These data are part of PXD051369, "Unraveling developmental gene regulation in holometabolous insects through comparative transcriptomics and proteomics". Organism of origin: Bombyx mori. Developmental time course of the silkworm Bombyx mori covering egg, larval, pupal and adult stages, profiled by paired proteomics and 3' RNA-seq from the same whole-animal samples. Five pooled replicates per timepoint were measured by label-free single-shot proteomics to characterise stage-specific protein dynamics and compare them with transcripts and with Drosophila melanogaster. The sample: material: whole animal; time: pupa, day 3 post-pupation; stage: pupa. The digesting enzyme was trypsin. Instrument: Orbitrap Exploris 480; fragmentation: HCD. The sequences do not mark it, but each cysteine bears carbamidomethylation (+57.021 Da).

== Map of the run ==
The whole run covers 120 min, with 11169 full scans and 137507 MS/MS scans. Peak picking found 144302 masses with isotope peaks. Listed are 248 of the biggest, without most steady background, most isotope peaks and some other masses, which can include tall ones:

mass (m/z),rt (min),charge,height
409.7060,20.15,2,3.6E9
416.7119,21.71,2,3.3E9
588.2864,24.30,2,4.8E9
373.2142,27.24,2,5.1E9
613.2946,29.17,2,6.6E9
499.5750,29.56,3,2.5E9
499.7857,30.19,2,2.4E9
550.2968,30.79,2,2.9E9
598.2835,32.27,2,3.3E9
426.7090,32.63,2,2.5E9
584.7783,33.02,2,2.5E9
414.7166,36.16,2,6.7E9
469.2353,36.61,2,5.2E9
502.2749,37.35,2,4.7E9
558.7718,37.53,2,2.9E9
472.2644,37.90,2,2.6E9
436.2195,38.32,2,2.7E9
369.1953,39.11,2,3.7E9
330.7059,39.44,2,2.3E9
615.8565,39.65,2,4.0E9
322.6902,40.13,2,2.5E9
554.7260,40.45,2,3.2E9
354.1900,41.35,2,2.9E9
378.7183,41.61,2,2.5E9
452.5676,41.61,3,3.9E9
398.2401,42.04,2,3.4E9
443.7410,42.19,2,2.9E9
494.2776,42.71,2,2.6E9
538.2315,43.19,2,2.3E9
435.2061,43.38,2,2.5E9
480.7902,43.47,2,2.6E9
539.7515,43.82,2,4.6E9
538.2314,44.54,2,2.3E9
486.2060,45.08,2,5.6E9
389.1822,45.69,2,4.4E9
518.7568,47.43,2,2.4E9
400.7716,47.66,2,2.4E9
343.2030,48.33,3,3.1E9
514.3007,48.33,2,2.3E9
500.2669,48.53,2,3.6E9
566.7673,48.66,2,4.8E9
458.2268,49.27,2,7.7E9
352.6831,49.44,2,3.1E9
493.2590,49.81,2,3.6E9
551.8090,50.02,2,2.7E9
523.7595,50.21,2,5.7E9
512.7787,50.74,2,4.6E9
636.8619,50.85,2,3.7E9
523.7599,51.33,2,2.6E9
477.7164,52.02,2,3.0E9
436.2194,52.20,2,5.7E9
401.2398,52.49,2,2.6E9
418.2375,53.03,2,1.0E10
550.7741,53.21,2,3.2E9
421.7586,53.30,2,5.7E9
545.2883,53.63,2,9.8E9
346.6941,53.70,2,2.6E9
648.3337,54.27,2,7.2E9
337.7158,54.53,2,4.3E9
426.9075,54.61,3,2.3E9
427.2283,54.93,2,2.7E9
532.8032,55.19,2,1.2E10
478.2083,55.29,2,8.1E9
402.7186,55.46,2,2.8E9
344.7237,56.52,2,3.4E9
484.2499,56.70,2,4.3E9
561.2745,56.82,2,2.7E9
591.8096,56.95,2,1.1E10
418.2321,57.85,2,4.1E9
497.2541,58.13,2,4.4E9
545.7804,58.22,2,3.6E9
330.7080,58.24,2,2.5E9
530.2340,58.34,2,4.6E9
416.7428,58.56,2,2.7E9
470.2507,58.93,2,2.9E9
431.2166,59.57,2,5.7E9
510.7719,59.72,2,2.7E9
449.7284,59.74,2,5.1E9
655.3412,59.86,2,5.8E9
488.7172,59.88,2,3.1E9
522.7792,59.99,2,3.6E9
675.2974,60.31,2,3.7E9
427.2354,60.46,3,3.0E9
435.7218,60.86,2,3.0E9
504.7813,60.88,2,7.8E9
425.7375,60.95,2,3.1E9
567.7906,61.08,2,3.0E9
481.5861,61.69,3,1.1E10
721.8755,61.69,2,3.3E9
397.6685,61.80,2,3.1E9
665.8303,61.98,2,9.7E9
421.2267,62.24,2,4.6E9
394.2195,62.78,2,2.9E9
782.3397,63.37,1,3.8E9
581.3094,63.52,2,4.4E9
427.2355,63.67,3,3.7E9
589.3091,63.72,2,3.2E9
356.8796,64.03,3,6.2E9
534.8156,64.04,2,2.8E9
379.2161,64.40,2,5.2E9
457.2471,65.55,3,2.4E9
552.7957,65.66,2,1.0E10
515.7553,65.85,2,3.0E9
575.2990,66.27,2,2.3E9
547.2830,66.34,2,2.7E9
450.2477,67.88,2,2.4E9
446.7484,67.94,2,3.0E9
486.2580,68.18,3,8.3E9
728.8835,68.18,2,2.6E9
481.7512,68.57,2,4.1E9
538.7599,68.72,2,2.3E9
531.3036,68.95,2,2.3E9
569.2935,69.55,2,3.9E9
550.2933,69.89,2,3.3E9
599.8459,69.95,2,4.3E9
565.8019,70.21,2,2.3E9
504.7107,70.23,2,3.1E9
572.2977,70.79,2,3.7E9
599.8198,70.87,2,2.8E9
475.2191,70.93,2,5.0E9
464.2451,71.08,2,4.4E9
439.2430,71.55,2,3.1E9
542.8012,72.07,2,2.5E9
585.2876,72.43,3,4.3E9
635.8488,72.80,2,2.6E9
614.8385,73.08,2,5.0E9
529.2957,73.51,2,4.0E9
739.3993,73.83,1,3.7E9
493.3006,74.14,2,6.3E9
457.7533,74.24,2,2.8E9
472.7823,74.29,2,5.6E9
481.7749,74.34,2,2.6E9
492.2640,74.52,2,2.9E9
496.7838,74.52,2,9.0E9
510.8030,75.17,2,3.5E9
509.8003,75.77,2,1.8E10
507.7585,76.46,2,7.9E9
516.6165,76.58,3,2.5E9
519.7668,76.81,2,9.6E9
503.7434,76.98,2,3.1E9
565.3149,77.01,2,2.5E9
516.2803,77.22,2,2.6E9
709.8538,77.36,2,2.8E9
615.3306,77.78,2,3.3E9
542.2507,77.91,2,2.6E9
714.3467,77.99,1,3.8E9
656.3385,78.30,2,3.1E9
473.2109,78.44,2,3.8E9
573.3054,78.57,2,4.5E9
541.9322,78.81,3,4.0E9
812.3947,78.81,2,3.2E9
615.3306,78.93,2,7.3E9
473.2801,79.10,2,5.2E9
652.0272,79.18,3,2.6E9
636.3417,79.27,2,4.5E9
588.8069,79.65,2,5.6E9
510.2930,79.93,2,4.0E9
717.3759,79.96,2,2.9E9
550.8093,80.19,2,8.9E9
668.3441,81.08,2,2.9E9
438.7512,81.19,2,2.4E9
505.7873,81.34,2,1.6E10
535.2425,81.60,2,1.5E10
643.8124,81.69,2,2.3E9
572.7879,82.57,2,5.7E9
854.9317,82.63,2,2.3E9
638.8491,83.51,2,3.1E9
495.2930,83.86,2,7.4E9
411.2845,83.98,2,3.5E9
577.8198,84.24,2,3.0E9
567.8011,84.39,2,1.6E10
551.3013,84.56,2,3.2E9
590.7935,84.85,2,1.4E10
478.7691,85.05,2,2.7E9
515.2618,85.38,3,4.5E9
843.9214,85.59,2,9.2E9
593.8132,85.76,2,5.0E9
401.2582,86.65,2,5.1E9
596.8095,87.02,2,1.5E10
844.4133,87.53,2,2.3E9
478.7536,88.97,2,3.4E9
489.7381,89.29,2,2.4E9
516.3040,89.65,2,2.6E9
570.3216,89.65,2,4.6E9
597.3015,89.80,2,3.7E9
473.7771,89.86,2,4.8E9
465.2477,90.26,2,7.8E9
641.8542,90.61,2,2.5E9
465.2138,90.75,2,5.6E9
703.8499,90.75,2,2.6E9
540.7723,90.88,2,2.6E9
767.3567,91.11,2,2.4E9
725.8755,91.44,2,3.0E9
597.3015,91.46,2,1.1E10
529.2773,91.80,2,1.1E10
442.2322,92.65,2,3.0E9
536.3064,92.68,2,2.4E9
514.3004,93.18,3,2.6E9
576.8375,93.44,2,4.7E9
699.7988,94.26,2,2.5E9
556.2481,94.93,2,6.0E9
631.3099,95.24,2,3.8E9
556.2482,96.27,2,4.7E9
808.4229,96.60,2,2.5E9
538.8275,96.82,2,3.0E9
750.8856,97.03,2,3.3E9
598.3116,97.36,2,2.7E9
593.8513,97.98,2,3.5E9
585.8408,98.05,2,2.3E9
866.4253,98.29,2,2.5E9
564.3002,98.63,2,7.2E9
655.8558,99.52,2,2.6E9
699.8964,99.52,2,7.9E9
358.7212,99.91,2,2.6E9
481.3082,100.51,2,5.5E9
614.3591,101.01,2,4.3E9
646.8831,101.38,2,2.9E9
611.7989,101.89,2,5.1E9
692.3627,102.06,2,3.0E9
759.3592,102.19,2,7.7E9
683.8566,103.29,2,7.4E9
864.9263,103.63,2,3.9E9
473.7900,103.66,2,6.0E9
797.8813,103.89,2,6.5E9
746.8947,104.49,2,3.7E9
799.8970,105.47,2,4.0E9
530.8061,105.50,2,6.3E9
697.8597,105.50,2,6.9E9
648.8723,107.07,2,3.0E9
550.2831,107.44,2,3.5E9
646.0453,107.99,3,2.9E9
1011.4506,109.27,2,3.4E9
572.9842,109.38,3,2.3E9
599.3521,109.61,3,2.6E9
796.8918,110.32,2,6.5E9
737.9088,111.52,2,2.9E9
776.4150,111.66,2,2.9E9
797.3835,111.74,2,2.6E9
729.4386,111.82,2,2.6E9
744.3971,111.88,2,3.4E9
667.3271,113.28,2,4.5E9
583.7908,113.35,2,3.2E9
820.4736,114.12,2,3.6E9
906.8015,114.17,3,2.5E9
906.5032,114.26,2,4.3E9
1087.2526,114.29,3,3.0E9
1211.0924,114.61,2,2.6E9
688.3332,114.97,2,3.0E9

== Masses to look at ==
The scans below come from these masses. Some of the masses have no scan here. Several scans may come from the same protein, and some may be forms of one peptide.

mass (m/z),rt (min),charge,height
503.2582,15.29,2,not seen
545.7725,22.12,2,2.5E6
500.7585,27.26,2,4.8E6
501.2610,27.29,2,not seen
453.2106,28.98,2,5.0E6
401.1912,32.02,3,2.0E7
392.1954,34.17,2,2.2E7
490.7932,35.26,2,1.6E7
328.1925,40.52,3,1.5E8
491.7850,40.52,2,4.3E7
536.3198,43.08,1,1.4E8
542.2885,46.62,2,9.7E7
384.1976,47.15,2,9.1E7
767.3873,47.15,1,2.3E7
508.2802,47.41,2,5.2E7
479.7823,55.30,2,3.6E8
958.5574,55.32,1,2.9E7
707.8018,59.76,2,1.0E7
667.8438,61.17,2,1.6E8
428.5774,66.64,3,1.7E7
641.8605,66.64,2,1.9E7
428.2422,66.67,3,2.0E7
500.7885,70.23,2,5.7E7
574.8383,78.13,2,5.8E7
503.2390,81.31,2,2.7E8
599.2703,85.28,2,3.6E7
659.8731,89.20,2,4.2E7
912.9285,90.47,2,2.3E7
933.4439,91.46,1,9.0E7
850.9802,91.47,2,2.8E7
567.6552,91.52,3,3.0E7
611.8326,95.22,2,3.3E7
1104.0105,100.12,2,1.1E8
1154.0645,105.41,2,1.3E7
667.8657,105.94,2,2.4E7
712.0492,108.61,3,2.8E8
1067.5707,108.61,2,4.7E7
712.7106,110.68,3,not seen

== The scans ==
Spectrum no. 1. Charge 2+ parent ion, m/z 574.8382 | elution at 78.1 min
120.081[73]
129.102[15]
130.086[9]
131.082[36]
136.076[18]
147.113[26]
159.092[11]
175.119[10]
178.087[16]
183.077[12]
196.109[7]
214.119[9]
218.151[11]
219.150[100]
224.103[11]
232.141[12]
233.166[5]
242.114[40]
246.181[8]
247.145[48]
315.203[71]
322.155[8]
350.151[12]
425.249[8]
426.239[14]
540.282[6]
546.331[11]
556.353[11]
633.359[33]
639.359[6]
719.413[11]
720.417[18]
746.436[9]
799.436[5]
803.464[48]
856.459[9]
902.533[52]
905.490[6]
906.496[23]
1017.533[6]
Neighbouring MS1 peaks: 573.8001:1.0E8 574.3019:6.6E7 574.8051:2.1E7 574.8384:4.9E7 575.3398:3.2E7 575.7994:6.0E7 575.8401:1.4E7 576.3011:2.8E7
Matches: {"FVVGLSGGSVVK": "very strong"}
From: 6-phosphogluconolactonase (6PGL, A2TF14)
Fragment assignments: 120.08 (immonium F); 129.10 (y(1)-H2O); 130.09 (y(1)-NH3); 147.11 (y(1)); 219.15 (a(2)); 246.18 (y(2)); 247.15 (b(2)); 546.33 (y(6)); 633.36 (y(7)); 746.44 (y(8)); 803.46 (y(9)); 902.53 (y(10))

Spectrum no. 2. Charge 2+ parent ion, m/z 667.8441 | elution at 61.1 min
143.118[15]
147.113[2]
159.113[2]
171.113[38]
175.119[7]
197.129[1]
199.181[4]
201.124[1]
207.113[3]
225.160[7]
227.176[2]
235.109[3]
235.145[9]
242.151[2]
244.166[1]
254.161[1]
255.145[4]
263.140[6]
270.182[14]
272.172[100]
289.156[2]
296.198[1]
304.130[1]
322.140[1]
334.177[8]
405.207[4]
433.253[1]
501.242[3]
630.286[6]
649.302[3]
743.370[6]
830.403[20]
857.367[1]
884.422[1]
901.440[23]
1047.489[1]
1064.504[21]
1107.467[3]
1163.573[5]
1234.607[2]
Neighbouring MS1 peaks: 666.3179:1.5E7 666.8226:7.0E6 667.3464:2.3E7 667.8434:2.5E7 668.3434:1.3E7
Matches: {"VAVYASLENDPR with an M+1 precursor": "very strong"}
From: N-acetylneuraminate lyase (A0A8R2R4A2)
Fragment assignments: 143.12 (a(2)); 171.11 (b(2)); 175.12 (y(1)); 201.12 (int SL); 207.11 (int YA-CO); 235.11 (int YA); 235.15 (int VY-CO); 254.16 (y(2)-H2O); 255.15 (y(2)-NH3); 263.14 (int VY); 270.18 (b(3)); 272.17 (y(2)); 304.13 (int YAS-H2O); 322.14 (int YAS); 334.18 (int AVY); 501.24 (y(4)); 630.29 (y(5)); 743.37 (y(6)); 830.40 (y(7)); 901.44 (y(8)); 1064.50 (y(9)); 1163.57 (y(10)); 1234.61 (y(11))

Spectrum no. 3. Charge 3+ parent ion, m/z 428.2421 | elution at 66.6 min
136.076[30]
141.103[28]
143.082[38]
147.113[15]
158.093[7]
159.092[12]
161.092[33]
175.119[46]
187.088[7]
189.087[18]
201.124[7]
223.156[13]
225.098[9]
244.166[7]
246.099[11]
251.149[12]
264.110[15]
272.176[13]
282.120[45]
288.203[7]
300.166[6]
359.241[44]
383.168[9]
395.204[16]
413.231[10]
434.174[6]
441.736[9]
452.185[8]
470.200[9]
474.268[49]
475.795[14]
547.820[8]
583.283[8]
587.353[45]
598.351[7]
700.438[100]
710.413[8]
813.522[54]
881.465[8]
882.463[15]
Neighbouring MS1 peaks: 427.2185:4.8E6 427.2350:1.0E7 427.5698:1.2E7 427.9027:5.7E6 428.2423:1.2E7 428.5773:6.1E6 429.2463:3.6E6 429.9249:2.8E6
Matches: {"STGSHILIDAIR": "very strong"}
From: Uncharacterized protein (A0A8R1WMS6)
Fragment assignments: 158.09 (y(1)-NH3); 161.09 (a(2)); 175.12 (y(1)); 189.09 (b(2)); 223.16 (int HI-CO); 225.10 (int SH); 251.15 (int HI); 264.11 (int GSH-H2O); 282.12 (int GSH); 288.20 (y(2)); 359.24 (y(3)); 383.17 (int TGSH); 395.20 (int GSHI); 452.19 (b(5)-H2O); 470.20 (b(5)); 474.27 (y(4)); 475.80 (y(8)++); 547.82 (y(10)++); 583.28 (b(6)); 587.35 (y(5)); 598.35 (y(11)++); 700.44 (y(6)); 813.52 (y(7))

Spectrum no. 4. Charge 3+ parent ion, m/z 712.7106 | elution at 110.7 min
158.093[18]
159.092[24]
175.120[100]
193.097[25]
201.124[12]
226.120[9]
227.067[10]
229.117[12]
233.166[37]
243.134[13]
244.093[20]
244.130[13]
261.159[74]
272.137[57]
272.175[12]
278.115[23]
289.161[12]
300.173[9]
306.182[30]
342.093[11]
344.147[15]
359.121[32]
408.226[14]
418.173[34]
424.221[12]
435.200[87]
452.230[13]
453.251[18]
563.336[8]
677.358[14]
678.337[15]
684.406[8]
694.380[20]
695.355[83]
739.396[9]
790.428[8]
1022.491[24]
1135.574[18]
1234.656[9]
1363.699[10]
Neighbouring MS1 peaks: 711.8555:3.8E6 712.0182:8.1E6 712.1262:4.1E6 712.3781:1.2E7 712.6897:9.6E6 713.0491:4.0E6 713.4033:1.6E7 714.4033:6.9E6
Matches: {"LN(deam)DIVYEILDKGDDVATLK with an M+1 precursor": "weak"}
From: N-acetylneuraminate lyase (A0A8R2R4A2), if the peptide is right
Fragment assignments: 201.12 (a(2)); 229.12 (b(2)); 344.15 (b(3)); 790.43 (y(14)++)

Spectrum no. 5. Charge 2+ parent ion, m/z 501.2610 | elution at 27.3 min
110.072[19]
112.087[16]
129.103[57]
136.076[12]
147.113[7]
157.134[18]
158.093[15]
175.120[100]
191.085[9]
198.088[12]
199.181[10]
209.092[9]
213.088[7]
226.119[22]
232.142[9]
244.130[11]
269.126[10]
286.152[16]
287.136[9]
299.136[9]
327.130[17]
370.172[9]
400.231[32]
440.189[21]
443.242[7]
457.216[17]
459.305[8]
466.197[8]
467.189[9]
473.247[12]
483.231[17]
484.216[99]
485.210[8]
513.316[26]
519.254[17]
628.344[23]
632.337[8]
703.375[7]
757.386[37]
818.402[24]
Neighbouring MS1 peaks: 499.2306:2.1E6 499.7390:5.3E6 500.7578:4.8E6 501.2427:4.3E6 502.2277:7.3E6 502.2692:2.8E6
Matches: {"DKEDLPAGR with an M+1 precursor": "very strong"}
From: 6-phosphogluconolactonase (6PGL, A2TF14)
Fragment assignments: 112.09 (immonium R-NH3); 158.09 (y(1)-NH3); 175.12 (y(1)); 226.12 (b(2)-H2O); 232.14 (y(2)); 244.13 (b(2)); 286.15 (y(3)-NH3); 400.23 (y(4)); 443.24 (y(8)++); 513.32 (y(5)); 628.34 (y(6)); 757.39 (y(7))

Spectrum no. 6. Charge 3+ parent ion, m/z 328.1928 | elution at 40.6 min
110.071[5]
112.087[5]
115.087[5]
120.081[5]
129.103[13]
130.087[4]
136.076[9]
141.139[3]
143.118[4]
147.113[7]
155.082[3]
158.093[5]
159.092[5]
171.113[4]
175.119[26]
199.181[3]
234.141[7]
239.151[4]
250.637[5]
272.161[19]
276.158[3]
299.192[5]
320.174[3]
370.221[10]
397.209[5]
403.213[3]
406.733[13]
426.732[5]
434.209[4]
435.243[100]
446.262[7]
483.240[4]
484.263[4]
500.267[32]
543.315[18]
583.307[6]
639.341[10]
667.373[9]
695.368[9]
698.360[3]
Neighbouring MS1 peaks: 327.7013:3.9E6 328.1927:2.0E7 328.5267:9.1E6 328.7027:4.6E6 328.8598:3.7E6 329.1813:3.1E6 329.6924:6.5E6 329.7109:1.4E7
Matches: {"LGGVRPPMR": "very strong"}
From: N-acetylneuraminate lyase (A0A8R2R4A2)
Fragment assignments: 112.09 (immonium R-NH3); 143.12 (a(2)); 158.09 (y(1)-NH3); 171.11 (b(2)); 175.12 (y(1)); 250.64 (y(4)++); 320.17 (y(5)-NH3++); 370.22 (int GGVR); 403.21 (y(3)); 406.73 (y(7)++); 426.73 (y(8)-NH3++); 435.24 (y(8)++); 483.24 (y(4)-NH3); 500.27 (y(4)); 639.34 (y(5)-NH3)

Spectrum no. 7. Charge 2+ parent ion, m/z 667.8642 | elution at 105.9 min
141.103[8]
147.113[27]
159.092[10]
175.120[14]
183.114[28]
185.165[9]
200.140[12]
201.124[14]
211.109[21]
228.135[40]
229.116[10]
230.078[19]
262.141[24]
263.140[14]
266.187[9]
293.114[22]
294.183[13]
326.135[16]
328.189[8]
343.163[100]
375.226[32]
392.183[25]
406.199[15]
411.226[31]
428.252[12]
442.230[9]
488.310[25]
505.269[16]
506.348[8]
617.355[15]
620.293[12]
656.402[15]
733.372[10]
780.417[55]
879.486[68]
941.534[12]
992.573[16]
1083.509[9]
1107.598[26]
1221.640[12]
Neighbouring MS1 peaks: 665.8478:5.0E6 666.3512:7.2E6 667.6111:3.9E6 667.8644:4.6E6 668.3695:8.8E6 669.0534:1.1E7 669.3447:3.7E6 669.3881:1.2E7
Matches: {"LNDIVYEILDK": "very strong"}
From: N-acetylneuraminate lyase (A0A8R2R4A2)
Fragment assignments: 147.11 (y(1)); 200.14 (a(2)); 211.11 (b(2)-NH3); 228.14 (b(2)); 230.08 (int ND); 262.14 (y(2)); 263.14 (int VY); 293.11 (int YE); 326.14 (b(3)-NH3); 328.19 (int DIV); 343.16 (b(3)); 375.23 (y(3)); 392.18 (int VYE); 406.20 (int YEI); 442.23 (int NDIV); 488.31 (y(4)); 505.27 (int IVYE); 617.36 (y(5)); 780.42 (y(6)); 879.49 (y(7)); 992.57 (y(8)); 1107.60 (y(9)); 1221.64 (y(10))

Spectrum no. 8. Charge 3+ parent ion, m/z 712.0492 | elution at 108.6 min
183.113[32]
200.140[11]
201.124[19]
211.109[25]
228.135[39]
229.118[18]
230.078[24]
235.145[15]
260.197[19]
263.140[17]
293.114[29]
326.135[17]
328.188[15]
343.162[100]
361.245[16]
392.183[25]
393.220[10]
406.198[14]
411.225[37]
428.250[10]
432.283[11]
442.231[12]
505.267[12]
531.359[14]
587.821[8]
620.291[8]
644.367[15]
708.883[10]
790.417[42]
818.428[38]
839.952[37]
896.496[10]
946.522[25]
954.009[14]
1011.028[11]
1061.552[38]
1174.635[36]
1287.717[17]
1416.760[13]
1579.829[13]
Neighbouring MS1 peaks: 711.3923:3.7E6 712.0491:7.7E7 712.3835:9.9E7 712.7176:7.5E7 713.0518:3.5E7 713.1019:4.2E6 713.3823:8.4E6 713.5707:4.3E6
Compared with scan 7, the neutral mass is about 799.41 Da heavier. Recurring here: that scan's b(2) and b(3). Moved by the same mass: scan 7's y(1) to 946.52 (y(9) here), y(2) to 1061.55 (y(10) here), y(3) to 1174.64 (y(11) here), y(4) to 1287.72 (y(12) here), y(5) to 1416.76 (y(13) here).
Matches: {"LNDIVYEILDKGDDVATLK": "very strong"}
From: N-acetylneuraminate lyase (A0A8R2R4A2)
Fragment assignments: 200.14 (a(2)); 201.12 (int DI-CO); 211.11 (b(2)-NH3); 228.14 (b(2)); 229.12 (int DI); 230.08 (int ND); 235.15 (int VY-CO); 260.20 (y(2)); 263.14 (int VY); 293.11 (int YE); 326.14 (b(3)-NH3); 328.19 (int DIV); 343.16 (b(3)); 361.25 (y(3)); 392.18 (int VYE); 406.20 (int YEI); 432.28 (y(4)); 442.23 (int NDIV); 505.27 (int IVYE); 587.82 (y(11)++); 644.37 (y(12)++); 708.88 (y(13)++); 790.42 (y(14)++); 818.43 (y(8)); 839.95 (y(15)++); 896.50 (y(16)++); 946.52 (y(9)); 954.01 (y(17)++); 1011.03 (y(18)++); 1061.55 (y(10)); 1174.64 (y(11)); 1287.72 (y(12)); 1416.76 (y(13)); 1579.83 (y(14))

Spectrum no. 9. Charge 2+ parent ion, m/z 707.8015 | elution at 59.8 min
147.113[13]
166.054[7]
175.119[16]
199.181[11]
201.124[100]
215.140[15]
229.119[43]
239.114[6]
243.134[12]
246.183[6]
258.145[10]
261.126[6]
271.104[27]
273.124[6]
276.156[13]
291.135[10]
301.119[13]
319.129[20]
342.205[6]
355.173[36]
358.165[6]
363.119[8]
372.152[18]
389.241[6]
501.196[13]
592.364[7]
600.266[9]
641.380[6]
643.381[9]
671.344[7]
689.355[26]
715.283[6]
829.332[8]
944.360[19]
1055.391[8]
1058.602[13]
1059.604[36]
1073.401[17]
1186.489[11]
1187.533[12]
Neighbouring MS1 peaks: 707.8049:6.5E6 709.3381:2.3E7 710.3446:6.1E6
Matches: {"DILEDNDVETHD": "very strong"}
From: N-acetylneuraminate lyase (A0A8R2R4A2)
Fragment assignments: 201.12 (a(2)); 215.14 (int LE-CO); 229.12 (b(2)); 239.11 (int TH); 243.13 (int LE); 271.10 (y(2)); 342.21 (b(3)); 358.17 (int LED); 372.15 (y(3)); 501.20 (y(4)); 600.27 (y(5)); 715.28 (y(6)); 829.33 (y(7)); 944.36 (y(8)); 1055.39 (y(9)-H2O); 1073.40 (y(9)); 1186.49 (y(10))

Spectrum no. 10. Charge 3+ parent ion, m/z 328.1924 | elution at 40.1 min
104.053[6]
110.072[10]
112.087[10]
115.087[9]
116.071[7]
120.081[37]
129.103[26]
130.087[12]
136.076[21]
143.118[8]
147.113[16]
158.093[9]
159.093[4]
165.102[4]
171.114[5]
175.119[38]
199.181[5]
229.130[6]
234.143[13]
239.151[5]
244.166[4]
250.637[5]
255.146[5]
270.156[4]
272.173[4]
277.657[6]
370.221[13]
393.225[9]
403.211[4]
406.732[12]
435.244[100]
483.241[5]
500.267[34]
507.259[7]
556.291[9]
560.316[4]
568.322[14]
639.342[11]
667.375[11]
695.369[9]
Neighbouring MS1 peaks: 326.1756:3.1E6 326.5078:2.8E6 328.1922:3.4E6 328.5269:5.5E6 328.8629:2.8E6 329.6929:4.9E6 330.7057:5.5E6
The same precursor as scan 6. The peaks in common include that scan's b(2), y(1), y(3), y(4), y(4)++, y(7)++ and y(8)++.
Matches: {"LGGVRPPMR": "very strong"}
From: N-acetylneuraminate lyase (A0A8R2R4A2)
Fragment assignments: 104.05 (immonium M); 112.09 (immonium R-NH3); 143.12 (a(2)); 158.09 (y(1)-NH3); 171.11 (b(2)); 175.12 (y(1)); 250.64 (y(4)++); 370.22 (int GGVR); 403.21 (y(3)); 406.73 (y(7)++); 435.24 (y(8)++); 483.24 (y(4)-NH3); 500.27 (y(4)); 639.34 (y(5)-NH3)

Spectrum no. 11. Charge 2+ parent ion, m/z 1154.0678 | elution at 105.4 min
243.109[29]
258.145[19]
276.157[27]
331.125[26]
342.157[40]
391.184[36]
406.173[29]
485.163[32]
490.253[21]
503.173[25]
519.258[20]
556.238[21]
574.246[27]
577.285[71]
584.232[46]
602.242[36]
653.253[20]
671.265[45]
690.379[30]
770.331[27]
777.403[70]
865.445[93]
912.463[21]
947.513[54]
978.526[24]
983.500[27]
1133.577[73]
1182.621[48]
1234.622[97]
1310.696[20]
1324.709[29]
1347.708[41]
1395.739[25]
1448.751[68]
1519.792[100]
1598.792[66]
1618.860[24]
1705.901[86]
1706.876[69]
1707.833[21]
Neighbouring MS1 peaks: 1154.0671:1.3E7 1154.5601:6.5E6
Matches: {"DGGTDGVSVATLTGEGLSLSVDEK": "very strong"}
From: N-acetylneuraminate lyase (A0A8R2R4A2)
Fragment assignments: 258.15 (y(2)-H2O); 276.16 (y(2)); 331.13 (b(4)); 391.18 (y(3)); 485.16 (b(6)-H2O); 490.25 (y(4)); 503.17 (b(6)); 574.25 (a(7)); 577.29 (y(5)); 584.23 (b(7)-H2O); 602.24 (b(7)); 671.27 (b(8)-H2O); 690.38 (y(6)); 770.33 (b(9)-H2O); 777.40 (y(7)); 947.51 (y(9)); 1133.58 (y(11)); 1234.62 (y(12)); 1347.71 (y(13)); 1448.75 (y(14)); 1519.79 (y(15)); 1618.86 (y(16)); 1705.90 (y(17))

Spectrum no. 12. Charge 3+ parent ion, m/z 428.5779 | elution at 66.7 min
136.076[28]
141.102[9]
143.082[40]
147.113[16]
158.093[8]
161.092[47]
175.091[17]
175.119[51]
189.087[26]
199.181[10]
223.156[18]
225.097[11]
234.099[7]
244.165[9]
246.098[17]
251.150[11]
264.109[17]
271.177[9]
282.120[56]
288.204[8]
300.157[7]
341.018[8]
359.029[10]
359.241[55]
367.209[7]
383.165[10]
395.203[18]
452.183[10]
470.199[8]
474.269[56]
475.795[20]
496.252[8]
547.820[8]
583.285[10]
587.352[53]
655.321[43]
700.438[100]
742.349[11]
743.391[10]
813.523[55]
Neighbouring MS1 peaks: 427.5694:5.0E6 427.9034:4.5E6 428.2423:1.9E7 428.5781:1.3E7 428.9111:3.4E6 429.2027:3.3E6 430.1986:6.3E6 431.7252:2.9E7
Matches: {"STGSHILIDAIR with an M+1 precursor": "very strong"}
From: Uncharacterized protein (A0A8R1WMS6)
Fragment assignments: 158.09 (y(1)-NH3); 161.09 (a(2)); 175.12 (y(1)); 189.09 (b(2)); 223.16 (int HI-CO); 225.10 (int SH); 251.15 (int HI); 264.11 (int GSH-H2O); 271.18 (y(2)-NH3); 282.12 (int GSH); 288.20 (y(2)); 300.16 (int IDA); 359.24 (y(3)); 383.17 (int TGSH); 395.20 (int GSHI); 470.20 (b(5)); 474.27 (y(4)); 475.80 (y(8)++); 547.82 (y(10)++); 583.29 (b(6)); 587.35 (y(5)); 700.44 (y(6)); 813.52 (y(7))

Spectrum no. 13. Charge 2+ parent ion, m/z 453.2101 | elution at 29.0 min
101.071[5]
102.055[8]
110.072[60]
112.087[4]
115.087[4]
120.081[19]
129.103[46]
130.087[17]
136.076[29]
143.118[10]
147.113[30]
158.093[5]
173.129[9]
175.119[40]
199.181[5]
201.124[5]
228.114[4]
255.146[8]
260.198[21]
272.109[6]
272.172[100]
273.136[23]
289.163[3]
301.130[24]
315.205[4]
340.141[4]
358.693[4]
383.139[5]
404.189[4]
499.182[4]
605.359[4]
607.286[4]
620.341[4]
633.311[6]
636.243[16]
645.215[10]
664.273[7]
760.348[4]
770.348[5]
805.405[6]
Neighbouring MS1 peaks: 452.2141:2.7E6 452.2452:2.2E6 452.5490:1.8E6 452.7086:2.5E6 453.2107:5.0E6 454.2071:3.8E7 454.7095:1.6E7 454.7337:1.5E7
Matches: {"IQMEN(deam)GGR": "weak"}
From: Uncharacterized protein (A0A8R1WMS6), if the peptide is right
Fragment assignments: 101.07 (immonium Q); 102.06 (immonium E); 112.09 (immonium R-NH3); 158.09 (y(1)-NH3); 175.12 (y(1)); 289.16 (y(3)); 404.19 (y(4)); 664.27 (y(6))

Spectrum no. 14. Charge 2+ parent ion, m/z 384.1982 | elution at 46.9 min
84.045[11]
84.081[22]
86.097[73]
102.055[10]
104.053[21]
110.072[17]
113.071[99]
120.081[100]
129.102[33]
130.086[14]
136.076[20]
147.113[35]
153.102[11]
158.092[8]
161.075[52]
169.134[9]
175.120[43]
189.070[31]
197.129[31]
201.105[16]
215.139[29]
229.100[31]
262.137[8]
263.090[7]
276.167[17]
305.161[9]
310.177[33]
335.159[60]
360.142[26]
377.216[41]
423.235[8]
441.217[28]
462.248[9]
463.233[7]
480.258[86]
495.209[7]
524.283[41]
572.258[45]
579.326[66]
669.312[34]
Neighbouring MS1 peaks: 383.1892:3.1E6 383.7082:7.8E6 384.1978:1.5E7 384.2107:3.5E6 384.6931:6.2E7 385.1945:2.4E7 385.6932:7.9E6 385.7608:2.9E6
Matches: {"GMVGTFR": "very strong"}
From: N-acetylneuraminate lyase (A0A8R2R4A2)
Fragment assignments: 104.05 (immonium M); 120.08 (immonium F); 158.09 (y(1)-NH3); 161.08 (a(2)); 175.12 (y(1)); 189.07 (b(2)); 305.16 (y(2)-NH3); 423.24 (y(3)); 462.25 (y(4)-H2O); 463.23 (y(4)-NH3); 480.26 (y(4)); 579.33 (y(5))

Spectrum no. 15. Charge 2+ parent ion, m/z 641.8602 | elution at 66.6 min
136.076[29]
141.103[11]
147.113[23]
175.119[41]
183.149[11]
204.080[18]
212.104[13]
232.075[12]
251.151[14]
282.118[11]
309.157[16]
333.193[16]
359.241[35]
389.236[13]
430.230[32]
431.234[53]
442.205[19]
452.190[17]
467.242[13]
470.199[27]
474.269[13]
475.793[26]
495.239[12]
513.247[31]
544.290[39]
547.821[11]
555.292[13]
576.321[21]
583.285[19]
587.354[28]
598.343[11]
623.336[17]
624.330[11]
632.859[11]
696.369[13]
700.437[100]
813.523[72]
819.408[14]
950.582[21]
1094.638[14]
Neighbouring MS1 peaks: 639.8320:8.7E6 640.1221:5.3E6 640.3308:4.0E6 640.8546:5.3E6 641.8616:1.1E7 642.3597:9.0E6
Same neutral mass as scan 3, in a different charge state and at about the same time. Recurring here: that scan's y(3), y(4), y(5), y(6), y(7), y(8)++, y(10)++ and y(11)++.
Matches: {"STGSHILIDAIR": "very strong"}
From: Uncharacterized protein (A0A8R1WMS6)
Fragment assignments: 175.12 (y(1)); 251.15 (int HI); 282.12 (int GSH); 359.24 (y(3)); 442.21 (a(5)); 452.19 (b(5)-H2O); 470.20 (b(5)); 474.27 (y(4)); 475.79 (y(8)++); 547.82 (y(10)++); 555.29 (a(6)); 583.29 (b(6)); 587.35 (y(5)); 598.34 (y(11)++); 632.86 (p-H2O++); 696.37 (b(7)); 700.44 (y(6)); 813.52 (y(7)); 950.58 (y(8)); 1094.64 (y(10))

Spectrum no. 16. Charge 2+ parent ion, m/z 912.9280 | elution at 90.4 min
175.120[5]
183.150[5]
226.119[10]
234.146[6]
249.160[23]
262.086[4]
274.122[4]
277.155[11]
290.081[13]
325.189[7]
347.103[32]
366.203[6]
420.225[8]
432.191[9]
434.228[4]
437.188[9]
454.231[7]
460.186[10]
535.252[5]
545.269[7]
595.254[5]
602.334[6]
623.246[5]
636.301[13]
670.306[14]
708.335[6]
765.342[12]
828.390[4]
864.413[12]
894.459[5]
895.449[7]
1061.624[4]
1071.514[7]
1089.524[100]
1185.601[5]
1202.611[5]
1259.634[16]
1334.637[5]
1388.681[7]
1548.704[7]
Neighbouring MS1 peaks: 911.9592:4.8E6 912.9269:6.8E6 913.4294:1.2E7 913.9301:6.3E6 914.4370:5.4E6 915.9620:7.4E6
Matches: {"YLCEGLPQVETDWSK": "very strong"}
From: 6-phosphogluconolactonase (6PGL, A2TF14)
Fragment assignments: 226.12 (int PQ); 234.15 (y(2)); 249.16 (a(2)); 262.09 (int CE-CO); 274.12 (int LC); 277.16 (b(2)); 290.08 (int CE); 325.19 (int PQV); 347.10 (int CEG); 420.23 (y(3)); 437.19 (b(3)); 454.23 (int PQVE); 460.19 (int LCEG); 535.25 (y(4)); 545.27 (y(9)++); 595.25 (a(5)); 623.25 (b(5)); 636.30 (y(5)); 670.31 (int PQVETD); 765.34 (y(6)); 864.41 (y(7)); 1071.51 (y(9)-H2O); 1089.52 (y(9)); 1202.61 (y(10)); 1259.63 (y(11)); 1388.68 (y(12)); 1548.70 (y(13))

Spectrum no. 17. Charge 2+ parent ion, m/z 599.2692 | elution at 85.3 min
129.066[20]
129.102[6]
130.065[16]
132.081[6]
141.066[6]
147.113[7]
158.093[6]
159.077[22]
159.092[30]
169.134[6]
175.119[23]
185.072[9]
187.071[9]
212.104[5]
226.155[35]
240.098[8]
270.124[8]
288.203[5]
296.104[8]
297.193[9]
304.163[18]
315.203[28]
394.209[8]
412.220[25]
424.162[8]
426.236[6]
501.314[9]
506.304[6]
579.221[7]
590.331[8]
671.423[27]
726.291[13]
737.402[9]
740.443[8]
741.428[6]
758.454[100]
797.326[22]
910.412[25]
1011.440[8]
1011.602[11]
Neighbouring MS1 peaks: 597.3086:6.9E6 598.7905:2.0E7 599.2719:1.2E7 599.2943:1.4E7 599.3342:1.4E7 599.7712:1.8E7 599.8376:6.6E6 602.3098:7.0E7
Matches: {"WTLAFCDER": "strong"}
From: 6-phosphogluconolactonase (6PGL, A2TF14)
Fragment assignments: 158.09 (y(1)-NH3); 159.09 (immonium W); 175.12 (y(1)); 270.12 (b(2)-H2O); 304.16 (y(2)); 579.22 (y(4)); 726.29 (y(5)); 797.33 (y(6)); 910.41 (y(7))

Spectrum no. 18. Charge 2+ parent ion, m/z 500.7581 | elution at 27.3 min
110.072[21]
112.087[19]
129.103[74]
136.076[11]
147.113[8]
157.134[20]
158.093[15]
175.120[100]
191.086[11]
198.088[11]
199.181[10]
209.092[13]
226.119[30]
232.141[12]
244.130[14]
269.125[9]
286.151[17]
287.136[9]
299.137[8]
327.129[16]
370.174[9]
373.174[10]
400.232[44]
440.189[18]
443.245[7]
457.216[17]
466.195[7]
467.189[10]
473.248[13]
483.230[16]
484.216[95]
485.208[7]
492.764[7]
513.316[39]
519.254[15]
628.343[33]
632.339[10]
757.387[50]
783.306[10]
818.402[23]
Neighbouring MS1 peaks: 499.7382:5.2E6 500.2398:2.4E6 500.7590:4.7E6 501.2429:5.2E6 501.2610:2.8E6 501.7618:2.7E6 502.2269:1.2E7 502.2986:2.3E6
Matches: {"DKEDLPAGR": "very strong"}
From: 6-phosphogluconolactonase (6PGL, A2TF14)
Fragment assignments: 112.09 (immonium R-NH3); 158.09 (y(1)-NH3); 175.12 (y(1)); 226.12 (b(2)-H2O); 232.14 (y(2)); 244.13 (b(2)); 286.15 (y(3)-NH3); 373.17 (b(3)); 400.23 (y(4)); 443.25 (y(8)++); 513.32 (y(5)); 628.34 (y(6)); 757.39 (y(7))

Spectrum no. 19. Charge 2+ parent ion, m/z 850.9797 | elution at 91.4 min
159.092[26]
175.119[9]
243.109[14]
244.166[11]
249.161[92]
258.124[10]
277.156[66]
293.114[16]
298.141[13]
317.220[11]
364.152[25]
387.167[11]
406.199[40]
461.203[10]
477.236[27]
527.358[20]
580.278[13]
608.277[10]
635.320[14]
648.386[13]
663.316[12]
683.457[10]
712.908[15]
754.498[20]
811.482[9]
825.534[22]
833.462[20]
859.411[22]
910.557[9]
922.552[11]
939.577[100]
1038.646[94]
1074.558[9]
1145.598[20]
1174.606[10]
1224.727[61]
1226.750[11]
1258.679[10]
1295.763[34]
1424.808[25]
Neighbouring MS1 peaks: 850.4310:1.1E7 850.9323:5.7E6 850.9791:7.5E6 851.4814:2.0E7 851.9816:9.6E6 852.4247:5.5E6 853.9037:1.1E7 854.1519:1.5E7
Matches: {"LYEAWVNAARPLGLK": "very strong"}
From: N-acetylneuraminate lyase (A0A8R2R4A2)
Fragment assignments: 159.09 (immonium W); 249.16 (a(2)); 258.12 (int AW); 277.16 (b(2)); 293.11 (int YE); 317.22 (y(3)); 364.15 (int YEA); 387.17 (int EAW); 406.20 (b(3)); 477.24 (b(4)); 527.36 (y(5)); 635.32 (a(5)); 648.39 (y(12)++); 663.32 (b(5)); 683.46 (y(6)); 712.91 (y(13)++); 754.50 (y(7)); 825.53 (y(8)); 922.55 (y(9)-NH3); 939.58 (y(9)); 1038.65 (y(10)); 1174.61 (b(10)); 1224.73 (y(11)); 1295.76 (y(12)); 1424.81 (y(13))

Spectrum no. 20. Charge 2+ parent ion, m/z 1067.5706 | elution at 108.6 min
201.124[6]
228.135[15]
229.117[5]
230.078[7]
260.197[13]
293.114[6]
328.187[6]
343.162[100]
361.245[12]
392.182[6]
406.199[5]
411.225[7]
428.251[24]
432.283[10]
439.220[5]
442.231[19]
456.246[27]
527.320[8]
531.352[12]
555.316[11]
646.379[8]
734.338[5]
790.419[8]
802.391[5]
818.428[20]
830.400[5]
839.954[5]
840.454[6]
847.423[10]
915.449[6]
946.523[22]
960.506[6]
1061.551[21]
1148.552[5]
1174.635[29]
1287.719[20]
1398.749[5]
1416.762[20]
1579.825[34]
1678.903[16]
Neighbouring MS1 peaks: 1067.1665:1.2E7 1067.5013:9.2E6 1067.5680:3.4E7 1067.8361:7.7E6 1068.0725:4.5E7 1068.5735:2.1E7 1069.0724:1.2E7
Same neutral mass as scan 8, in a different charge state and at about the same time. Shared peaks include scan 8's y(9), y(10), y(11), y(12), y(13), y(14), y(14)++ and y(15)++.
Matches: {"LNDIVYEILDKGDDVATLK": "very strong"}
From: N-acetylneuraminate lyase (A0A8R2R4A2)
Fragment assignments: 201.12 (int DI-CO); 228.14 (b(2)); 229.12 (int DI); 230.08 (int ND); 260.20 (y(2)); 293.11 (int YE); 328.19 (int DIV); 343.16 (b(3)); 361.25 (y(3)); 392.18 (int VYE); 406.20 (int YEI); 428.25 (a(4)); 432.28 (y(4)); 439.22 (b(4)-NH3); 442.23 (int NDIV); 456.25 (b(4)); 527.32 (a(5)); 531.35 (y(5)); 555.32 (b(5)); 646.38 (y(6)); 790.42 (y(14)++); 802.39 (b(14)++); 818.43 (y(8)); 830.40 (b(7)-NH3); 839.95 (y(15)++); 840.45 (y(15)++ isotope); 847.42 (b(7)); 946.52 (y(9)); 960.51 (b(8)); 1061.55 (y(10)); 1174.64 (y(11)); 1287.72 (y(12)); 1398.75 (y(13)-H2O); 1416.76 (y(13)); 1579.83 (y(14)); 1678.90 (y(15))

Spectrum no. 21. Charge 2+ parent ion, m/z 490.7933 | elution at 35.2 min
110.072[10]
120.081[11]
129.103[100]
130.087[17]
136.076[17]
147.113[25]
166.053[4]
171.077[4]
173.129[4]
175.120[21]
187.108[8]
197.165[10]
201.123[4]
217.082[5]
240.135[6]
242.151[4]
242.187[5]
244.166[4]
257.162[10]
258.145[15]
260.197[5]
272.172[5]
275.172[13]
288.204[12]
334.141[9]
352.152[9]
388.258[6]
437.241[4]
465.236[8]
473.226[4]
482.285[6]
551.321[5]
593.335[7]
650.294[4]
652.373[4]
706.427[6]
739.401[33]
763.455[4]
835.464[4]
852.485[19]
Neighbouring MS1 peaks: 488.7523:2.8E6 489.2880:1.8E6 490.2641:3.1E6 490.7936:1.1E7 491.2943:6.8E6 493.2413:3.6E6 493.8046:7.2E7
Matches: {"KLSTYIQK": "very strong"}
From: 6-phosphogluconolactonase (6PGL, A2TF14)
Fragment assignments: 129.10 (y(1)-H2O); 130.09 (y(1)-NH3); 136.08 (immonium Y); 147.11 (y(1)); 173.13 (int LS-CO); 201.12 (int LS); 242.15 (int IQ); 242.19 (b(2)); 257.16 (y(2)-H2O); 258.15 (y(2)-NH3); 275.17 (y(2)); 334.14 (int STY-H2O); 352.15 (int STY); 388.26 (y(3)); 465.24 (int LSTY); 482.29 (p-NH3++); 551.32 (y(4)); 593.34 (b(5)); 652.37 (y(5)); 739.40 (y(6)); 835.46 (y(7)-NH3); 852.49 (y(7))

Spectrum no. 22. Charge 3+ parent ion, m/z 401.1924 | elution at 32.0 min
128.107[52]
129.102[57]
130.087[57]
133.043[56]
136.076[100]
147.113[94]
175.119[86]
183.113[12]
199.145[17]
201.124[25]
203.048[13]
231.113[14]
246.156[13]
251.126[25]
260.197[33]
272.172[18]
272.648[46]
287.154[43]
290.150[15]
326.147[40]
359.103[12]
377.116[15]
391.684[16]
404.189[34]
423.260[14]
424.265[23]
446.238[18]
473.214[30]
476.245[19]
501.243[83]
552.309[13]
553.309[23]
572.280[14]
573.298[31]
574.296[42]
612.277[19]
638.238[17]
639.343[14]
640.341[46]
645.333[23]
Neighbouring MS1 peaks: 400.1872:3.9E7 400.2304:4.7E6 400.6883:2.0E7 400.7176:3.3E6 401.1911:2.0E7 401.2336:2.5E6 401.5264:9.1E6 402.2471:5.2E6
Matches: {"STHFVEPNDR": "very strong"}
From: Uncharacterized protein (A0A8R1WMS6)
Fragment assignments: 175.12 (y(1)); 251.13 (y(4)++); 290.15 (y(2)); 326.15 (b(3)); 404.19 (y(3)); 473.21 (b(4)); 501.24 (y(4)); 572.28 (b(5)); 612.28 (y(5)-H2O)

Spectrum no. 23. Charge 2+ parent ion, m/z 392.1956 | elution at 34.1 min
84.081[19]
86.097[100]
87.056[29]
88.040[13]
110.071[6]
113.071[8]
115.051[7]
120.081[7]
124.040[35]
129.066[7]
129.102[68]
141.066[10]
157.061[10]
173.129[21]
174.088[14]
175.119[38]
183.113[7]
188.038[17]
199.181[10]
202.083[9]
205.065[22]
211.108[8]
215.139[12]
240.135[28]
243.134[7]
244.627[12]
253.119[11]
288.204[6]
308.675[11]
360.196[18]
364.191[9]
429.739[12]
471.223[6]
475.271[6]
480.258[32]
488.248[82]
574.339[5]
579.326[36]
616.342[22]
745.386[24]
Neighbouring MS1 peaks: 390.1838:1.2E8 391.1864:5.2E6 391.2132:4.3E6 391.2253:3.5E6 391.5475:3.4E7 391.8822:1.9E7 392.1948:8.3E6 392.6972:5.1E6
Against scan 14, this peptide measures about 15.99 Da heavier. Shared peaks include that scan's y(1), y(4) and y(5). Moved by the same mass: scan 14's b(2) to 205.07.
Matches: {"GM(ox)VGTFR": "strong"}
From: N-acetylneuraminate lyase (A0A8R2R4A2)
Fragment assignments: 120.08 (immonium F); 141.07 (b(2)-CH4SO); 175.12 (y(1)); 205.07 (b(2)); 240.14 (b(3)-CH4SO); 360.20 (p-CH4SO++); 480.26 (y(4)); 579.33 (y(5))

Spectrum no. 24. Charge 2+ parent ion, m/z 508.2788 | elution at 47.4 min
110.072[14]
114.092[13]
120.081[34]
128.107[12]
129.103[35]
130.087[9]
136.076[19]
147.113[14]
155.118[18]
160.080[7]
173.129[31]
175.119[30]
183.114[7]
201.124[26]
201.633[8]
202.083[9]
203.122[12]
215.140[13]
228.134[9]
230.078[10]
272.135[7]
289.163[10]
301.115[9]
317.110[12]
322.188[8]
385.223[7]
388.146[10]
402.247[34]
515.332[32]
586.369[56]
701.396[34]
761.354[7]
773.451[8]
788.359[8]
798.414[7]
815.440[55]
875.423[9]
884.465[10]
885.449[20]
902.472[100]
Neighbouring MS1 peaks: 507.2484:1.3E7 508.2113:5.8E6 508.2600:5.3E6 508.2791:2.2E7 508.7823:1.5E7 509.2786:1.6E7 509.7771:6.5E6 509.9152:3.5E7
Matches: {"ISNDAILNR": "very strong"}
From: 6-phosphogluconolactonase (6PGL, A2TF14)
Fragment assignments: 173.13 (a(2)); 175.12 (y(1)); 183.11 (b(2)-H2O); 201.12 (b(2)); 202.08 (int SN); 228.13 (int LN); 230.08 (int ND); 272.14 (y(2)-NH3); 289.16 (y(2)); 301.12 (int NDA); 317.11 (int SND); 385.22 (y(3)-NH3); 388.15 (int SNDA); 402.25 (y(3)); 515.33 (y(4)); 586.37 (y(5)); 701.40 (y(6)); 798.41 (y(7)-NH3); 815.44 (y(7)); 884.47 (y(8)-H2O); 885.45 (y(8)-NH3); 902.47 (y(8))

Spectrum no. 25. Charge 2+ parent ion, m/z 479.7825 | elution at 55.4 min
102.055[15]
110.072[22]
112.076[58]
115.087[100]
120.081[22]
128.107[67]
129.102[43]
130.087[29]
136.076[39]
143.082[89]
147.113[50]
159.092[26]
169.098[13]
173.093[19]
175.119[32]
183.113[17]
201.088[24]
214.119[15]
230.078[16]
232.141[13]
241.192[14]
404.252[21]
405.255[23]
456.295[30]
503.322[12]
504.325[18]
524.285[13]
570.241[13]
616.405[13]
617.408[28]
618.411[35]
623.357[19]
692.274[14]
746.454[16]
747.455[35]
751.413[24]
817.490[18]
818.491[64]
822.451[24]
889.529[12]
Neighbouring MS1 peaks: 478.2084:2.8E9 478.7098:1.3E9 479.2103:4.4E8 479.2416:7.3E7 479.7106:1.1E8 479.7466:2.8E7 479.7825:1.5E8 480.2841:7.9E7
Matches: {"AAAELVSGIK": "very strong"}
From: N-acetylneuraminate lyase (A0A8R2R4A2)
Fragment assignments: 102.06 (immonium E); 115.09 (a(2)); 129.10 (y(1)-H2O); 130.09 (y(1)-NH3); 143.08 (b(2)); 147.11 (y(1)); 214.12 (b(3)); 404.25 (y(4)); 503.32 (y(5)); 616.41 (y(6))

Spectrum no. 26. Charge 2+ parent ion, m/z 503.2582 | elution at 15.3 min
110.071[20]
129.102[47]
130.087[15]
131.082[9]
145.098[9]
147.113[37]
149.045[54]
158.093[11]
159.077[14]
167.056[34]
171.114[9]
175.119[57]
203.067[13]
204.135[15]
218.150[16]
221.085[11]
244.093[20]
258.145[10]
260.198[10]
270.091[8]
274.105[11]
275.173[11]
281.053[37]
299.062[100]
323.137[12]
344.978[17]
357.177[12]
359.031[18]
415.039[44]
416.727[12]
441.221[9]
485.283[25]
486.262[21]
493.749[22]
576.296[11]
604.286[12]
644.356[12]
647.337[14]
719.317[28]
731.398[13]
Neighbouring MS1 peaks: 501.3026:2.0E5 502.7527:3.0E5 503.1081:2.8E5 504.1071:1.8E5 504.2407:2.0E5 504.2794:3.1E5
Matches: {"QGATAQETAK with an M+1 precursor": "moderate"}
From: 6-phosphogluconolactonase (6PGL, A2TF14), if the peptide is right
Fragment assignments: 129.10 (y(1)-H2O); 130.09 (y(1)-NH3); 147.11 (y(1)); 158.09 (a(2)); 218.15 (y(2)); 493.75 (p-H2O++); 576.30 (y(5)); 647.34 (y(6))

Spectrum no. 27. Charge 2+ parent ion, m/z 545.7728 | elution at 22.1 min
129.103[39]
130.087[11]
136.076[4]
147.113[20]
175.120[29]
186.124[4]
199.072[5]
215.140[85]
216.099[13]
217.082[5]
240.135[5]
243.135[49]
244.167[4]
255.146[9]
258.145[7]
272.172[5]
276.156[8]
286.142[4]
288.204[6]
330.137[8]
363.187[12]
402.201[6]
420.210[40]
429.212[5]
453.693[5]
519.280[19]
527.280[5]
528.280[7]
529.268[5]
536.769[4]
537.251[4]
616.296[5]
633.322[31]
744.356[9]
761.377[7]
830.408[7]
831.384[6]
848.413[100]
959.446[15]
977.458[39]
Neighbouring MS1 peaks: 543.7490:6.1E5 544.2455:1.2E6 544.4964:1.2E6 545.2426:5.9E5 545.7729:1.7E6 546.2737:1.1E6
Matches: {"IESQNVGSEK": "very strong"}
From: Uncharacterized protein (A0A8R1WMS6)
Fragment assignments: 129.10 (y(1)-H2O); 130.09 (y(1)-NH3); 147.11 (y(1)); 199.07 (int ES-H2O); 215.14 (a(2)); 216.10 (int SQ); 217.08 (int ES); 243.14 (b(2)); 258.15 (y(2)-H2O); 276.16 (y(2)); 363.19 (y(3)); 402.20 (y(4)-H2O); 420.21 (y(4)); 429.21 (int SQNV); 519.28 (y(5)); 536.77 (p-H2O++); 616.30 (y(6)-NH3); 633.32 (y(6)); 744.36 (y(7)-NH3); 761.38 (y(7)); 830.41 (y(8)-H2O); 831.38 (y(8)-NH3); 848.41 (y(8)); 959.45 (y(9)-H2O); 977.46 (y(9))

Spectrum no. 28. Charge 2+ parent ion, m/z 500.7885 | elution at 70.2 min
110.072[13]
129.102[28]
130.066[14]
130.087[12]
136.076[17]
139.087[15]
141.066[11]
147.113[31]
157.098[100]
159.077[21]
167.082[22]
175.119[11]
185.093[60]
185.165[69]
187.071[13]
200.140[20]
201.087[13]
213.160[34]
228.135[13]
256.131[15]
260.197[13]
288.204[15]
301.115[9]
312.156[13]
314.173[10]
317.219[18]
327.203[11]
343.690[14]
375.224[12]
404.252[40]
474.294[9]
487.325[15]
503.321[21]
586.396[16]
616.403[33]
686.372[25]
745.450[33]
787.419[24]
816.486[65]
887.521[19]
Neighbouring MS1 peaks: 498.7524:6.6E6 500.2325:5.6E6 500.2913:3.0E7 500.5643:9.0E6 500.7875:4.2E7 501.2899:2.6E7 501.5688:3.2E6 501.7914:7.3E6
Compared with scan 25, the neutral mass is about 42.01 Da heavier. Shared peaks include scan 25's y(1), y(4), y(5) and y(6). Shifted by that mass: scan 25's b(2) to 185.09, b(3) to 256.13.
Matches: {"(ac)-AAAELVSGIK": "moderate"}
From: N-acetylneuraminate lyase (A0A8R2R4A2), if the peptide is right
Fragment assignments: 129.10 (y(1)-H2O); 130.09 (y(1)-NH3); 147.11 (y(1)); 157.10 (a(2)); 167.08 (b(2)-H2O); 185.09 (b(2)); 185.17 (int LV-CO); 201.09 (int AE); 213.16 (int LV); 228.14 (a(3)); 256.13 (b(3)); 260.20 (y(2)); 314.17 (int AEL); 317.22 (y(3)); 404.25 (y(4)); 503.32 (y(5)); 616.40 (y(6)); 745.45 (y(7)); 816.49 (y(8)); 887.52 (y(9))

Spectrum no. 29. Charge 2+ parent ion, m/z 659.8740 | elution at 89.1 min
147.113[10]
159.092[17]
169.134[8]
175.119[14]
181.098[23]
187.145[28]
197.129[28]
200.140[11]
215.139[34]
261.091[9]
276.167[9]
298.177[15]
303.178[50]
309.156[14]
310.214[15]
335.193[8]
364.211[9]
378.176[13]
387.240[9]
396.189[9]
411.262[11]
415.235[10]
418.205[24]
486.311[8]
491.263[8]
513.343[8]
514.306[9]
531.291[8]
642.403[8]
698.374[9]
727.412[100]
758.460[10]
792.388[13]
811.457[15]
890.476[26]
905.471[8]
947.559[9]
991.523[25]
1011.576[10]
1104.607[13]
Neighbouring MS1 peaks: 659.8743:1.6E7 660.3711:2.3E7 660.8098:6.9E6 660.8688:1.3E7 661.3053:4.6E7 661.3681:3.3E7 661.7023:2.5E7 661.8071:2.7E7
Matches: {"ITLTYPVIN(deam)GAR": "very strong"}
From: 6-phosphogluconolactonase (6PGL, A2TF14)
Fragment assignments: 175.12 (y(1)); 187.15 (a(2)); 197.13 (b(2)-H2O); 215.14 (b(2)); 303.18 (y(3)); 310.21 (b(3)-H2O); 364.21 (y(7)++); 411.26 (b(4)-H2O); 418.21 (y(4)); 531.29 (y(5)); 727.41 (y(7)); 890.48 (y(8)); 991.52 (y(9)); 1104.61 (y(10))

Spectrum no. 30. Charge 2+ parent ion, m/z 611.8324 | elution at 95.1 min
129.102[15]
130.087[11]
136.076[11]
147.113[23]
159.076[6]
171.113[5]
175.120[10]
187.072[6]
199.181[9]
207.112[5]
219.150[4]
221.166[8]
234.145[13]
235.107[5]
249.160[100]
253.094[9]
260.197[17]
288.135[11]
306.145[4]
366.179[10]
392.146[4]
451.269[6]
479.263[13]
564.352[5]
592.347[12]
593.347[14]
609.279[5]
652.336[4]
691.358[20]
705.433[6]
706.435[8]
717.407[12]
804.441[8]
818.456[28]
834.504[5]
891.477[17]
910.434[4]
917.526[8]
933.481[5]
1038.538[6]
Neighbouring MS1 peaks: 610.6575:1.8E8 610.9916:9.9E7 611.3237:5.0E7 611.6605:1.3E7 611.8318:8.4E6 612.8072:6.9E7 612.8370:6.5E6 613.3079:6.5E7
Matches: {"ASFVTGWSVIR": "very strong"}
From: Uncharacterized protein (A0A8R1WMS6)
Fragment assignments: 159.08 (b(2)); 175.12 (y(1)); 288.14 (b(3)-H2O); 306.15 (b(3)); 717.41 (y(6)); 818.46 (y(7)); 917.53 (y(8))
Another precursor seems to contribute: GEFSLSNLMAR [z=2] - 187.07 (b(2)); 691.36 (y(6)); 804.44 (y(7)); 891.48 (y(8)); 1038.54 (y(9))

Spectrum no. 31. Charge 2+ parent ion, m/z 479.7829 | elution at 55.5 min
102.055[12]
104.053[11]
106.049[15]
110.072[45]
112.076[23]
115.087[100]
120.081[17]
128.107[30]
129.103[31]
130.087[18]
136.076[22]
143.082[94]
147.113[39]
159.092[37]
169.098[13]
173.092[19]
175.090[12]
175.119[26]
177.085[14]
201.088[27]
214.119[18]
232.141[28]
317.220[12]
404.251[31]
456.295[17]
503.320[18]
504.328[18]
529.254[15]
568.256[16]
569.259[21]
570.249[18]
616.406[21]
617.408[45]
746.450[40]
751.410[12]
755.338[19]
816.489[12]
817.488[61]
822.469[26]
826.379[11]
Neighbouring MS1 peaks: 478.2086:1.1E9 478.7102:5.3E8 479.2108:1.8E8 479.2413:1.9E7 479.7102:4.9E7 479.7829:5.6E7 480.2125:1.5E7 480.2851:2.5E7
Same precursor as scan 25 and at about the same time. Shared peaks include scan 25's b(2), b(3), y(1), y(4), y(5) and y(6).
Matches: {"AAAELVSGIK": "very strong"}
From: N-acetylneuraminate lyase (A0A8R2R4A2)
Fragment assignments: 102.06 (immonium E); 115.09 (a(2)); 129.10 (y(1)-H2O); 130.09 (y(1)-NH3); 143.08 (b(2)); 147.11 (y(1)); 214.12 (b(3)); 317.22 (y(3)); 404.25 (y(4)); 503.32 (y(5)); 616.41 (y(6)); 816.49 (y(8))

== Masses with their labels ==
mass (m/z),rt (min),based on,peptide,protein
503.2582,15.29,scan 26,QGATAQETAK with an M+1 precursor (uncertain),"6PGL, if the peptide is right"
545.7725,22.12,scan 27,IESQNVGSEK,Uncharacterized protein (A0A8R1WMS6)
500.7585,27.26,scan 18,DKEDLPAGR,6PGL
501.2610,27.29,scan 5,DKEDLPAGR with an M+1 precursor,6PGL
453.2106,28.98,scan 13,IQMEN(deam)GGR (only a guess),"Uncharacterized protein (A0A8R1WMS6), if the peptide is right"
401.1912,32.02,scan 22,STHFVEPNDR,Uncharacterized protein (A0A8R1WMS6)
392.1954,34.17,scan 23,GM(ox)VGTFR,N-acetylneuraminate lyase (A0A8R2R4A2)
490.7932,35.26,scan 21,KLSTYIQK,6PGL
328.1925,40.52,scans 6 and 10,LGGVRPPMR,N-acetylneuraminate lyase (A0A8R2R4A2)
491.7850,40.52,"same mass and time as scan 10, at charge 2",LGGVRPPMR,N-acetylneuraminate lyase (A0A8R2R4A2)
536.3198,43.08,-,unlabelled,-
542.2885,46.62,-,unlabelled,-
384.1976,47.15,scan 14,GMVGTFR,N-acetylneuraminate lyase (A0A8R2R4A2)
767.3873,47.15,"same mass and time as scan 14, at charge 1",GMVGTFR,N-acetylneuraminate lyase (A0A8R2R4A2)
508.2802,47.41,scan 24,ISNDAILNR,6PGL
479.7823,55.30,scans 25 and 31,AAAELVSGIK,N-acetylneuraminate lyase (A0A8R2R4A2)
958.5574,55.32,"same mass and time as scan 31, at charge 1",AAAELVSGIK,N-acetylneuraminate lyase (A0A8R2R4A2)
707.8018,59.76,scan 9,DILEDNDVETHD,N-acetylneuraminate lyase (A0A8R2R4A2)
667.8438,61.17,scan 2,VAVYASLENDPR with an M+1 precursor,N-acetylneuraminate lyase (A0A8R2R4A2)
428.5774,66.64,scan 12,STGSHILIDAIR with an M+1 precursor,Uncharacterized protein (A0A8R1WMS6)
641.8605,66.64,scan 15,STGSHILIDAIR,Uncharacterized protein (A0A8R1WMS6)
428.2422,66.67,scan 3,STGSHILIDAIR,Uncharacterized protein (A0A8R1WMS6)
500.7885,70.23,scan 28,(ac)-AAAELVSGIK (uncertain),"N-acetylneuraminate lyase (A0A8R2R4A2), if the peptide is right"
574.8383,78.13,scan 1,FVVGLSGGSVVK,6PGL
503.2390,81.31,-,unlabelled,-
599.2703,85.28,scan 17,WTLAFCDER,6PGL
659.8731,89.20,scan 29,ITLTYPVIN(deam)GAR,6PGL
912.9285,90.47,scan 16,YLCEGLPQVETDWSK,6PGL
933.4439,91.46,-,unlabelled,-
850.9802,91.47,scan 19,LYEAWVNAARPLGLK,N-acetylneuraminate lyase (A0A8R2R4A2)
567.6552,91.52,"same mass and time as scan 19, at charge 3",LYEAWVNAARPLGLK,N-acetylneuraminate lyase (A0A8R2R4A2)
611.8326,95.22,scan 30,ASFVTGWSVIR,Uncharacterized protein (A0A8R1WMS6)
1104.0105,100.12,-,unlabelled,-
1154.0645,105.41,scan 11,DGGTDGVSVATLTGEGLSLSVDEK,N-acetylneuraminate lyase (A0A8R2R4A2)
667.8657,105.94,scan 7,LNDIVYEILDK,N-acetylneuraminate lyase (A0A8R2R4A2)
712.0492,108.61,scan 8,LNDIVYEILDKGDDVATLK,N-acetylneuraminate lyase (A0A8R2R4A2)
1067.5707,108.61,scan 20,LNDIVYEILDKGDDVATLK,N-acetylneuraminate lyase (A0A8R2R4A2)
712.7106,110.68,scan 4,LN(deam)DIVYEILDKGDDVATLK with an M+1 precursor (uncertain),"N-acetylneuraminate lyase (A0A8R2R4A2), if the peptide is right"

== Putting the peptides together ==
- Scans 1, 5, 16, 17, 18, 21, 24 and 29: 7 peptides of 6-phosphogluconolactonase (6PGL, A2TF14). These scans cover residues 15-31, 34-69, 173-184 and 205-213 of its 233 residues. Scan 26 may belong here too.
- Scans 2, 6, 7, 8, 9, 10, 11, 14, 19, 20, 23, 25 and 31: 9 peptides of N-acetylneuraminate lyase (A0A8R2R4A2). These scans cover residues 58-81, 84-98, 192-210, 269-306 and 318-329 of its 329 residues. Scans 4 and 28 may belong here too.
- Scans 3, 12, 15, 22, 27 and 30: 4 peptides of Uncharacterized protein (A0A8R1WMS6). These scans cover residues 63-72, 158-169, 241-250 and 315-325 of its 372 residues. Scan 13 may belong here too.